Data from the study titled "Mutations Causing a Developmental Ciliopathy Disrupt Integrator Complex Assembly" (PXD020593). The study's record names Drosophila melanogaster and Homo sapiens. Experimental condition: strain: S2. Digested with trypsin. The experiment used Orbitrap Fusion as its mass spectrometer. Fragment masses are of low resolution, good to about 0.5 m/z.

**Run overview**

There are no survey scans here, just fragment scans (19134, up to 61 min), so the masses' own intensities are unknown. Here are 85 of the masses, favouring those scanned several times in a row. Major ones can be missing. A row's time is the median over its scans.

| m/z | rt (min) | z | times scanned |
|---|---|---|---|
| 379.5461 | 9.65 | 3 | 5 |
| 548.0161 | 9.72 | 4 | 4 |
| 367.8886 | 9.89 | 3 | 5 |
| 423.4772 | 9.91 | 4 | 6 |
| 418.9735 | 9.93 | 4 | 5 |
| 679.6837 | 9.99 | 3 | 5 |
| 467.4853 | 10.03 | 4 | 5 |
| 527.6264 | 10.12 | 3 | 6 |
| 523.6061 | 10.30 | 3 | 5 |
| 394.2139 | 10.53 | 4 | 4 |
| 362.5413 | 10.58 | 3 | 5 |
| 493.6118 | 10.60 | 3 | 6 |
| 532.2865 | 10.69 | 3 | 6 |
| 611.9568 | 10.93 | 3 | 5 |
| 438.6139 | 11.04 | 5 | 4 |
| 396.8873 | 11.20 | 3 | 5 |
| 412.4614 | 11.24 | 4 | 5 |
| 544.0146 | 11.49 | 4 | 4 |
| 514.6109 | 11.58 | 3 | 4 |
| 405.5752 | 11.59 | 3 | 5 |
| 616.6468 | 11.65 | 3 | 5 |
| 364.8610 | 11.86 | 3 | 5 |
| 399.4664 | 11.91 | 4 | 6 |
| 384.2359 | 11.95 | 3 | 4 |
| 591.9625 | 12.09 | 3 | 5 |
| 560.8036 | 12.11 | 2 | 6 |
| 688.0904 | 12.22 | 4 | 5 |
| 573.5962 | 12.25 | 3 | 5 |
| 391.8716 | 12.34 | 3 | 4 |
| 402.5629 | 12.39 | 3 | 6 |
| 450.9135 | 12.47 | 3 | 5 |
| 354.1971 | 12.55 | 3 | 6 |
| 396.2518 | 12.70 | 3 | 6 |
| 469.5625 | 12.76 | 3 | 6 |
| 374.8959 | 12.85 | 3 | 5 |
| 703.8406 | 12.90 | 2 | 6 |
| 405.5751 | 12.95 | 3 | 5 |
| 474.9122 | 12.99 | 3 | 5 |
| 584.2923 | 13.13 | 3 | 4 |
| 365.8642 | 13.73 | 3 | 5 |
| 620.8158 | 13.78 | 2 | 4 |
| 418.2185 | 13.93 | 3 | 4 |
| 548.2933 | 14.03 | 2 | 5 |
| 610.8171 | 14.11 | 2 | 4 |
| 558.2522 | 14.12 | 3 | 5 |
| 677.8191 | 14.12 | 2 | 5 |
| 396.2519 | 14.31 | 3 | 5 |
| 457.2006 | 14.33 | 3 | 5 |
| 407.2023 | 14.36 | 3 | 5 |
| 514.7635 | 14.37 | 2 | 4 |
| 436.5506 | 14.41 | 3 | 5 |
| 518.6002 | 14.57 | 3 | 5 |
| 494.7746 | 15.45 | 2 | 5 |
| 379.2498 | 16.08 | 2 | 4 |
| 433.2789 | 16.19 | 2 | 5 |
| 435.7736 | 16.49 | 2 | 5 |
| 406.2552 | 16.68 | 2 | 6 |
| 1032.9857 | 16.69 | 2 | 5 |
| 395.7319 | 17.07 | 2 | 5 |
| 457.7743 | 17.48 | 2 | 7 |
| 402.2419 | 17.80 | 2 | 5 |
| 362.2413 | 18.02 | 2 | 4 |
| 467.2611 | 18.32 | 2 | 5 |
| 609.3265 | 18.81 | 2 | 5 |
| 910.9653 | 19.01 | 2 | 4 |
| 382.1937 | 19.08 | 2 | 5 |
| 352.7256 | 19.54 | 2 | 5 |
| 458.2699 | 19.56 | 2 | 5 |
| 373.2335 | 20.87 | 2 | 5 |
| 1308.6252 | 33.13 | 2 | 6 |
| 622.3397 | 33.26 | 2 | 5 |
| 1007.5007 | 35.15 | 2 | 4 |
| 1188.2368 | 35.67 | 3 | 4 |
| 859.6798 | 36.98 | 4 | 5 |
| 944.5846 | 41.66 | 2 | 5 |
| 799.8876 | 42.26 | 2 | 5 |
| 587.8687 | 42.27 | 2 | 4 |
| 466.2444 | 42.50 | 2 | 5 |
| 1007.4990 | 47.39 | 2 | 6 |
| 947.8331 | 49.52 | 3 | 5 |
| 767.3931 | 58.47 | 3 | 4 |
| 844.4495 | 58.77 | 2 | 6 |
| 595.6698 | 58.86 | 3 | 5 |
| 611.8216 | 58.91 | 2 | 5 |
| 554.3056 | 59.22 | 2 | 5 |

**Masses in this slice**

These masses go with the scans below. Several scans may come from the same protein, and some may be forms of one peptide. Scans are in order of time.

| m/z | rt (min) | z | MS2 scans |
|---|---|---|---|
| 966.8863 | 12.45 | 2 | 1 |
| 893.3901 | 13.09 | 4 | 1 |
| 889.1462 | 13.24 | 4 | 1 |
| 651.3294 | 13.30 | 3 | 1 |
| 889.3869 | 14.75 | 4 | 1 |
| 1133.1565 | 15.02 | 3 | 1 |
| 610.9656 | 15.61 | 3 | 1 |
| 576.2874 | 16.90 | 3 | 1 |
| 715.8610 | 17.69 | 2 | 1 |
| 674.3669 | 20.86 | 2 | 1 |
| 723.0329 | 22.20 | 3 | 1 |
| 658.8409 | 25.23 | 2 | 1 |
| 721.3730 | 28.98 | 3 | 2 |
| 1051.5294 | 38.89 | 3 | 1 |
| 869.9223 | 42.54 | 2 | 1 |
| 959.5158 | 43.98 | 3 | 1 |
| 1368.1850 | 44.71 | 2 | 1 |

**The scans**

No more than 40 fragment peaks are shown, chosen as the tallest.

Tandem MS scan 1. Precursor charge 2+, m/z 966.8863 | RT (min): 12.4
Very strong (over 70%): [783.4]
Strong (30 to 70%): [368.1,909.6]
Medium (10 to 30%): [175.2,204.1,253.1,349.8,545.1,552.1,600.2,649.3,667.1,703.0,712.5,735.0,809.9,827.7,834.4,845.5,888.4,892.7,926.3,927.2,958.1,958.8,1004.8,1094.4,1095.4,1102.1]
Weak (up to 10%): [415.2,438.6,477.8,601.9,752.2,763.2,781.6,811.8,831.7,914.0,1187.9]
Possible sequences: {"DHDPQMDGELKDC[Carbamidomethyl]C[Carbamidomethyl]GR": 0.99}
From: Integrator complex subunit 9 (IntS9, Q95TS5)
Ions assigned:
783.4: y13(2+)
368.1: b3
909.6: y15(2+)
958.1: p-H2O(2+)
253.1: b2
1094.4: y9
735.0: y12(2+)
175.2: y1
667.1: y5
552.1: y4
1095.4: y9 isotope

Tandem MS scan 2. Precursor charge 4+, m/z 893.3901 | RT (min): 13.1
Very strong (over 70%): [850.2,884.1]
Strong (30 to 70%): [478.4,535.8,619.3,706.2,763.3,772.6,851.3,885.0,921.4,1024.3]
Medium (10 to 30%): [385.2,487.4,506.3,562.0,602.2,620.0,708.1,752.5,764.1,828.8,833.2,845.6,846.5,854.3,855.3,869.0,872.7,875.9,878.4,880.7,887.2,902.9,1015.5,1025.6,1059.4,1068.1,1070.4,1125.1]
Possible sequences: {"RRNESVVNN[Deamidated]GSSLEM[Oxidation]GGNESNSANEASGSGGGSGER": 0.65, "RRNESVVN[Deamidated]NGSSLEM[Oxidation]GGNESNSANEASGSGGGSGER": 0.10, "RRN[Deamidated]ESVVNNGSSLEM[Oxidation]GGNESNSANEASGSGGGSGER": 0.10}
From: Inhibitor of growth protein (Dmel\CG7379, Q9VEF5)
Ions assigned under the best match:
850.2: y10
884.1: y19(2+) or b25(3+)
763.3: y9
921.4: y11
851.3: y10 isotope
619.3: y7
1024.3: b19(2+)
478.4: b8(2+)
706.2: y8
535.8: b9(2+)
772.6: b14(2+)
708.1: b13(2+)
833.2: y10-NH3
902.9: b17(2+)
1125.1: b21(2+)
1068.1: b20(2+)
1070.4: b9
764.1: y9 isotope
602.2: y7-NH3
562.0: y6
1015.5: b19-H2O(2+)

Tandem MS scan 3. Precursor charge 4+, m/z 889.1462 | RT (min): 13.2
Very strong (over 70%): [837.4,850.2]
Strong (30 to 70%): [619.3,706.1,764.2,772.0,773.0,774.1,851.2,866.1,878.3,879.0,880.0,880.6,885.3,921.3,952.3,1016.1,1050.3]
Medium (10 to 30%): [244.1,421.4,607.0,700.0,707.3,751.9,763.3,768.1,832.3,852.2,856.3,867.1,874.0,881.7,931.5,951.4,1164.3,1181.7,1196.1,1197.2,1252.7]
Possible sequences: {"RRNESVVNNGSSLEMGGNESNSANEASGSGGGSGER": 0.90}
From: Inhibitor of growth protein (Dmel\CG7379, Q9VEF5)
Ions assigned:
850.2: y10
837.4: b15(2+)
619.3: y7
851.2: y10 isotope
878.3: b25(3+)
921.3: y11
706.1: y8
772.0: b14(2+)
866.1: b16(2+)
1050.3: y12
1016.1: b19(2+)
951.4: b18(2+)
707.3: y8 isotope
1252.7: b24(2+)
421.4: b7(2+)
832.3: y10-H2O
763.3: y9
1164.3: y13

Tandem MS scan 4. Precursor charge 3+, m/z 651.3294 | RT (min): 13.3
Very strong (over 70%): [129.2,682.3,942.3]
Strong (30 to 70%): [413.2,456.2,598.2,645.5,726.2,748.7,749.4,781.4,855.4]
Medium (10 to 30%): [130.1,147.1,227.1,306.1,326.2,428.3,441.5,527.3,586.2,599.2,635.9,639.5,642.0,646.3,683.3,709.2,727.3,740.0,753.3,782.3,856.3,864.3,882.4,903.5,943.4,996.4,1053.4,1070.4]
Possible sequences: {"KLDVPEVTQSEQGQHEK": 0.99}
From: GH23568p (parvin, Q9VWD0)
Ions assigned:
942.3: y8
682.3: b6
781.4: b7
748.7: y13(2+)
598.2: y5
855.4: y7
456.2: b4
645.5: p-H2O(3+)
413.2: y3
726.2: y6
428.3: y7(2+) or a4
709.2: y6-NH3
683.3: b6 isotope
943.4: y8 isotope
740.0: y13-H2O(2+)
856.3: y7 isotope
882.4: b8
147.1: y1
635.9: y11(2+)
1070.4: y9
599.2: y5 isotope
441.5: b8(2+)
903.5: b16(2+) or y16-H2O(2+)
586.2: y10(2+)
782.3: b7 isotope
1053.4: y9-NH3

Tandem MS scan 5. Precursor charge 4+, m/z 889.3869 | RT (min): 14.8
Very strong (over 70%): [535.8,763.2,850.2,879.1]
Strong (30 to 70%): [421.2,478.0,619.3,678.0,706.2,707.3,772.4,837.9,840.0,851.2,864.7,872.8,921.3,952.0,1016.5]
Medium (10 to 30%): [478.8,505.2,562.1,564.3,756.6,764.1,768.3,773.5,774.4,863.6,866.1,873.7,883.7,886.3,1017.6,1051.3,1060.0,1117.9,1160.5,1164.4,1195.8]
Relative to scan 3, the neutral mass is about 0.96 Da heavier. The peaks in common include that scan's b14(2+), b19(2+), y7, y8, y9, y10, y11 and y13.
Possible sequences: {"RRNESVVNN[Deamidated]GSSLEMGGNESNSANEASGSGGGSGER": 0.65, "RRNESVVN[Deamidated]NGSSLEMGGNESNSANEASGSGGGSGER": 0.20, "RRN[Deamidated]ESVVNNGSSLEMGGNESNSANEASGSGGGSGER": 0.10}
From: Inhibitor of growth protein (Dmel\CG7379, Q9VEF5)
Ions assigned under the best match:
850.2: y10
535.8: b9(2+)
763.2: y9
619.3: y7
921.3: y11
772.4: b14(2+)
837.9: b15(2+)
1016.5: b19(2+)
706.2: y8
952.0: b18(2+)
851.2: y10 isotope
421.2: b7(2+)
678.0: b19(3+)
764.1: y9 isotope
1160.5: b22(2+)
505.2: y5
562.1: y6
1060.0: b20(2+)
883.7: y19(2+)
564.3: b10(2+)
1195.8: b23(2+)
1164.4: y13

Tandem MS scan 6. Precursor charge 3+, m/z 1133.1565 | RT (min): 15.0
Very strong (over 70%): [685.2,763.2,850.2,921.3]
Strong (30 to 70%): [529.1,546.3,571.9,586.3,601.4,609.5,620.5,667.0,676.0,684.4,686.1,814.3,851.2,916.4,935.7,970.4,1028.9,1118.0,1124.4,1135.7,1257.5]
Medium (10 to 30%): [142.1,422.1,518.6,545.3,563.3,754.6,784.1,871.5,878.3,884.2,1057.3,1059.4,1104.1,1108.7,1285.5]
Against scan 3, the neutral mass is about 156.11 Da lighter. The peaks in common include that scan's y9, y10 and y11.
Possible sequences: {"RNESVVNNGSSLEMGGNESNSANEASGSGGGSGER": 0.90}
From: Inhibitor of growth protein (Dmel\CG7379, Q9VEF5)
Ions assigned:
763.2: y9
685.2: b6
850.2: y10
921.3: y11
586.3: b5
851.2: y10 isotope
1118.0: b22(2+)
529.1: b10(2+)
970.4: b9
1257.5: b12
1108.7: b22-H2O(2+) or b22-NH3(2+)
1057.3: b10
884.2: y19(2+)

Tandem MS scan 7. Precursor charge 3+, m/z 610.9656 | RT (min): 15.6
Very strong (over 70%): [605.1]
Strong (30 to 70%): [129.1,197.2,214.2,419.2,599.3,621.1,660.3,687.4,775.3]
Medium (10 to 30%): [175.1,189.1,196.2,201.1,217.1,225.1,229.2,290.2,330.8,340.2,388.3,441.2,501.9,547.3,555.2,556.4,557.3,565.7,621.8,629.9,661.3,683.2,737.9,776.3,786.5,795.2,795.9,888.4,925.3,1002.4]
Possible sequences: {"QLDTDQQNLDLKEDR": 0.99}
From: Inhibitor of growth protein (Dmel\CG7379, Q9VEF5)
Ions assigned:
605.1: p-H2O(3+)
687.4: y11(2+)
775.3: y6
660.3: y5
214.2: a2
419.2: y3
795.2: y13(2+)
175.1: y1
330.8: y5(2+)
547.3: y4
290.2: y2
737.9: y12(2+)
225.1: b2-NH3
1002.4: y8
629.9: y10(2+)
555.2: b5-H2O
501.9: y8(2+)
888.4: y7
565.7: y9(2+)
776.3: y6 isotope
340.2: b3-NH3
683.2: b6-H2O
786.5: y13-H2O(2+)
388.3: y6(2+)
441.2: b4-NH3
661.3: y5 isotope
925.3: b8-H2O

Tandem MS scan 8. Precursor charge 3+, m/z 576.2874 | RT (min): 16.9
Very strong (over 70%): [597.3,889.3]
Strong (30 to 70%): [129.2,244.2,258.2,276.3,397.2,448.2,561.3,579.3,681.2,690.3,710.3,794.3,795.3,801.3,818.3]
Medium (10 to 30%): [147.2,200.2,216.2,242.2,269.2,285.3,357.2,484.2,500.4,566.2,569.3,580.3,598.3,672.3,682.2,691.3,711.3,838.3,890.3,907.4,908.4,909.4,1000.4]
Possible sequences: {"MHQSLIQAQELGDEK": 0.99}
From: Inhibitor of growth protein (Dmel\CG7379, Q9VEF5)
Ions assigned:
597.3: b5
889.3: y8
579.3: b5-H2O
710.3: b6
690.3: y6
561.3: y5
448.2: y4
276.3: y2
397.2: b3
129.2: y1-H2O
818.3: y7
269.2: b2
484.2: b4
890.3: y8 isotope
566.2: y10(2+)
500.4: y9-H2O(2+)
1000.4: y9-NH3
598.3: b5 isotope
711.3: b6 isotope
838.3: b7
147.2: y1
569.3: a5
691.3: y6 isotope
672.3: y6-H2O

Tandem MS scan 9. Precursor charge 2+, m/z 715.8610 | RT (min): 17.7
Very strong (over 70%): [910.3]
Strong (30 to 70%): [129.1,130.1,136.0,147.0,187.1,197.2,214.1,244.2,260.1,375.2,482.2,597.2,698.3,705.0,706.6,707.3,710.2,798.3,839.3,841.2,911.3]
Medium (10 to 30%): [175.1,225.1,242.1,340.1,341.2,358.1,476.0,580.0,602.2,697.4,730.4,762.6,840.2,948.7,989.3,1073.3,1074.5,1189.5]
Relative to scan 7, this peptide measures about 400.17 Da lighter. Moved by the same mass: scan 7's y4 to 147.0 (y1 here), y5 to 260.1 (y2 here), y6 to 375.2 (y3 here), y8 to 602.2 (y5 here).
Possible sequences: {"QLDTDQQNLDLK": 0.99}
From: Inhibitor of growth protein (Dmel\CG7379, Q9VEF5)
Ions assigned:
129.1: y1-H2O
706.6: p-H2O(2+)
147.0: y1
214.1: a2
260.1: y2
375.2: y3
602.2: y5
1189.5: y10
340.1: b3-NH3
242.1: b2
1074.5: y9
358.1: y3-NH3
225.1: b2-NH3
730.4: y6

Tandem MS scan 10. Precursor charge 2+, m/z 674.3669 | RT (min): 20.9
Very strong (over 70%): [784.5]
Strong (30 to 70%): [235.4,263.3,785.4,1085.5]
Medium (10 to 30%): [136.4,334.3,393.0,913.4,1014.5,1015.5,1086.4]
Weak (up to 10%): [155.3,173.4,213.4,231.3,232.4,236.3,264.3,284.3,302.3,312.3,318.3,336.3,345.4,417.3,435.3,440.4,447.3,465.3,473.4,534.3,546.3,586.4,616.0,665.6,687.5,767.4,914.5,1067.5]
Possible sequences: {"VYATEPTLQIGR": 0.99}
From: Integrator complex subunit 9 (IntS9, Q95TS5)
Ions assigned:
784.5: y7
235.4: a2
1085.5: y10
263.3: b2
785.4: y7 isotope
1014.5: y9
136.4: imm(Y)
1086.4: y10 isotope
913.4: y8
393.0: y7(2+)
1015.5: y9 isotope
334.3: b3
914.5: y8 isotope
232.4: y2
473.4: y4
546.3: b5-H2O
417.3: b4-H2O
345.4: y3
687.5: y6
767.4: y7-NH3
435.3: b4
586.4: y5
665.6: p-H2O(2+)

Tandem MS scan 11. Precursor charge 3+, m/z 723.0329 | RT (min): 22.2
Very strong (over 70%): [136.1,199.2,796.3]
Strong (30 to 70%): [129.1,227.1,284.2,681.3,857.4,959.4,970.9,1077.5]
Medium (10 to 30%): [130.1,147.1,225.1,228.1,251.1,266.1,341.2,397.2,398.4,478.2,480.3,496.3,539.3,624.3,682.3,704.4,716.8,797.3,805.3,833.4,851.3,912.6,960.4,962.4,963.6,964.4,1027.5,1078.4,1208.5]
Possible sequences: {"IIVQHLEEDMYDGQVLHK": 0.99}
From: GH23568p (parvin, Q9VWD0)
Ions assigned:
199.2: a2 or y3(2+)
136.1: imm(Y)
796.3: y7
227.1: b2
1077.5: b9
681.3: y6
970.9: y16(2+)
857.4: y14(2+)
959.4: y8
284.2: y2
129.1: y1-H2O
960.4: y8 isotope
912.6: y15-H2O(2+)
539.3: b9(2+)
704.4: b6
833.4: b7
1078.4: b9 isotope
1208.5: b10
480.3: y8(2+)
962.4: b8
797.3: y7 isotope
147.1: y1
496.3: y4
341.2: y6(2+)
266.1: y2-H2O
397.2: y3
682.3: y6 isotope
1027.5: y17(2+)
624.3: y5
478.2: y4-H2O

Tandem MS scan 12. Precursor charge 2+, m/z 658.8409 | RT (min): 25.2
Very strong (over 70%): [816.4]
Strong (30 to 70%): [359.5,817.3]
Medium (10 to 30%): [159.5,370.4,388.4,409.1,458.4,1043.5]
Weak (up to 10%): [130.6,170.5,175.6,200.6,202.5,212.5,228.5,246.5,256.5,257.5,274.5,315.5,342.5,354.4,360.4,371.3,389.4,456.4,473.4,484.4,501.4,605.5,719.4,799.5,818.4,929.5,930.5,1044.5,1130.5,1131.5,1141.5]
Possible sequences: {"WSNLPNFVPSR": 0.99}
From: Integrator complex subunit 9 (IntS9, Q95TS5)
Ions assigned:
816.4: y7
817.3: y7 isotope
359.5: y3
388.4: b3
1043.5: y9
458.4: y4
370.4: b3-H2O
409.1: y7(2+)
274.5: b2
1130.5: y10
473.4: a4
929.5: y8
1044.5: y9 isotope
719.4: y6
501.4: b4
360.4: y3 isotope
605.5: y5
1131.5: y10 isotope
930.5: y8 isotope
484.4: b4-NH3
799.5: y7-NH3
389.4: b3 isotope

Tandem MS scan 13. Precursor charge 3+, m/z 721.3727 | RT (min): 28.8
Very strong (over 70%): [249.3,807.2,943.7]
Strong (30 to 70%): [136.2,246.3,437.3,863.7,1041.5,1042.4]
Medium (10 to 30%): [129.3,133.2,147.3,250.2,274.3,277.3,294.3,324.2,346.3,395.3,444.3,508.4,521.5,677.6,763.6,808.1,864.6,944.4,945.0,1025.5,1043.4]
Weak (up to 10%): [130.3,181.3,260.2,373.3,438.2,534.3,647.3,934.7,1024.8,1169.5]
Possible sequences: {"LYC[Carbamidomethyl]LSGDLAKPC[Carbamidomethyl]YIITFK": 0.99}
From: Integrator complex subunit 9 (IntS9, Q95TS5)
Ions assigned:
943.7: y16(2+)
807.2: y14(2+)
249.3: a2
136.2: imm(Y)
863.7: y15(2+)
1041.5: y8
1042.4: y8 isotope
437.3: b3
277.3: b2
763.6: y13(2+)
395.3: y3
294.3: y2
677.6: y11(2+)
147.3: y1
508.4: y4
521.5: y8(2+)
438.2: b3 isotope
260.2: b2-NH3
934.7: y16-H2O(2+)

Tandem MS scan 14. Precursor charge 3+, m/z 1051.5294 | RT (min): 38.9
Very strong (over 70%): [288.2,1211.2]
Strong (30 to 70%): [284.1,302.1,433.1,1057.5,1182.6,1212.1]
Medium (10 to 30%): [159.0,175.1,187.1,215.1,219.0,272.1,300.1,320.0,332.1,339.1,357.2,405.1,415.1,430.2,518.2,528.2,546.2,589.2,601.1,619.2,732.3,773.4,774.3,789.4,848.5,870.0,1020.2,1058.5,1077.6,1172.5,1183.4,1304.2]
Possible sequences: not identified

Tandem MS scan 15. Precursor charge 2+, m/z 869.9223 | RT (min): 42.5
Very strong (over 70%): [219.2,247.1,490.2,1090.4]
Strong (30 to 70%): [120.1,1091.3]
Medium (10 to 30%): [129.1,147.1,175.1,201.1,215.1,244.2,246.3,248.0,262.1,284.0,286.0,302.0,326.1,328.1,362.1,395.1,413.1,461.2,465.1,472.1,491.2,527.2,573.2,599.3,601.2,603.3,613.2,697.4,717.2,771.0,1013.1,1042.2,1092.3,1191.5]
Possible sequences: {"VFVDSTPEFNLPMDK": 0.99}
From: Integrator complex subunit 9 (IntS9, Q95TS5)
Ions assigned:
219.2: a2
490.2: y4
1090.4: y9
247.1: b2
120.1: imm(F)
1091.3: y9 isotope
491.2: y4 isotope
603.3: y5
147.1: y1
328.1: b3-H2O
262.1: y2
1191.5: y10
244.2: y2-H2O
717.2: y6
461.2: b4
697.4: y12(2+)
129.1: y1-H2O

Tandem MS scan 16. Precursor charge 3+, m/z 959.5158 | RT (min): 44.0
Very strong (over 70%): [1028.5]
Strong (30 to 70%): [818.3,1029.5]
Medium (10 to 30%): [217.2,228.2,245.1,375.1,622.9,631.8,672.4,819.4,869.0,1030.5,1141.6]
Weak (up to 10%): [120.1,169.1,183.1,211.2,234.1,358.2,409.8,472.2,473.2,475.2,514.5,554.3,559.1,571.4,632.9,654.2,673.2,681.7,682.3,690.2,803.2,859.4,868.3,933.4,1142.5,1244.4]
Possible sequences: {"IMLDC[Carbamidomethyl]GLTEQTVLNFLPLPFVQSLK": 0.90}
From: Integrator complex subunit 9 (IntS9, Q95TS5)
Ions assigned:
1028.5: y9
1029.5: y9 isotope
818.3: y7
672.4: b12-H2O(2+)
245.1: b2
217.2: a2
819.4: y7 isotope
1141.6: y10
631.8: b11(2+)
120.1: imm(F)
409.8: y7(2+)
1142.5: y10 isotope
868.3: b15(2+)
803.2: b7
690.2: b6
681.7: b12(2+)
473.2: b4
475.2: y4
1244.4: b11-H2O
571.4: y10(2+)
859.4: b15-H2O(2+)
358.2: b3

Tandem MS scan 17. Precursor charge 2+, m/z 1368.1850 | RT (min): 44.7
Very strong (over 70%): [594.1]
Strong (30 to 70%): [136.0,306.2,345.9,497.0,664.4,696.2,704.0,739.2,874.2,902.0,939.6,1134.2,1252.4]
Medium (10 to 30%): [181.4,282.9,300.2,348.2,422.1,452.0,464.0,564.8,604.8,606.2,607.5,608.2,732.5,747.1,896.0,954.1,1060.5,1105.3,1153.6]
Possible sequences: unknown

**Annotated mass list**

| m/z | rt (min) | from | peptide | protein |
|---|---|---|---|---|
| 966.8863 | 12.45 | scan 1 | DHDPQMDGELKDC[Carbamidomethyl]C[Carbamidomethyl]GR | IntS9 |
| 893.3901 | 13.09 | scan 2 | RRNESVVNN[Deamidated]GSSLEM[Oxidation]GGNESNSANEASGSGGGSGER (site uncertain) | Inhibitor of growth protein (Q9VEF5) |
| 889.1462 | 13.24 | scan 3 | RRNESVVNNGSSLEMGGNESNSANEASGSGGGSGER | Inhibitor of growth protein (Q9VEF5) |
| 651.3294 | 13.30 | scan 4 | KLDVPEVTQSEQGQHEK | parvin |
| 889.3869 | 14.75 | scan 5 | RRNESVVNN[Deamidated]GSSLEMGGNESNSANEASGSGGGSGER (site uncertain) | Inhibitor of growth protein (Q9VEF5) |
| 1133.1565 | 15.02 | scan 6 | RNESVVNNGSSLEMGGNESNSANEASGSGGGSGER | Inhibitor of growth protein (Q9VEF5) |
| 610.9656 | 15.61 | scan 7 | QLDTDQQNLDLKEDR | Inhibitor of growth protein (Q9VEF5) |
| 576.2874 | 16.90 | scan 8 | MHQSLIQAQELGDEK | Inhibitor of growth protein (Q9VEF5) |
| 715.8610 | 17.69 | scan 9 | QLDTDQQNLDLK | Inhibitor of growth protein (Q9VEF5) |
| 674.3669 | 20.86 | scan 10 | VYATEPTLQIGR | IntS9 |
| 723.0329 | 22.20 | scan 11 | IIVQHLEEDMYDGQVLHK | parvin |
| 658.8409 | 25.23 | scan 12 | WSNLPNFVPSR | IntS9 |
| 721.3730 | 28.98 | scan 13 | LYC[Carbamidomethyl]LSGDLAKPC[Carbamidomethyl]YIITFK | IntS9 |
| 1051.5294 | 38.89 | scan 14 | no label | - |
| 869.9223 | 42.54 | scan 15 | VFVDSTPEFNLPMDK | IntS9 |
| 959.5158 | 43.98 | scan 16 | IMLDC[Carbamidomethyl]GLTEQTVLNFLPLPFVQSLK | IntS9 |
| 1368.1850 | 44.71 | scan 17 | no label | - |

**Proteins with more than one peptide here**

- Scans 1, 10, 12, 13, 15 and 16: 6 peptides of Integrator complex subunit 9 (IntS9, Q95TS5). These scans cover residues 3-20, 24-90 and 124-135 of its 654 residues.
- Scans 2, 3, 5, 6, 7, 8 and 9: 5 peptides of Inhibitor of growth protein (Dmel\CG7379, Q9VEF5). These scans cover residues 79-93, 110-124 and 235-270 of its 433 residues.
- Scans 4 and 11: 2 peptides of GH23568p (parvin, Q9VWD0). These scans cover residues 109-126 and 135-151 of its 367 residues.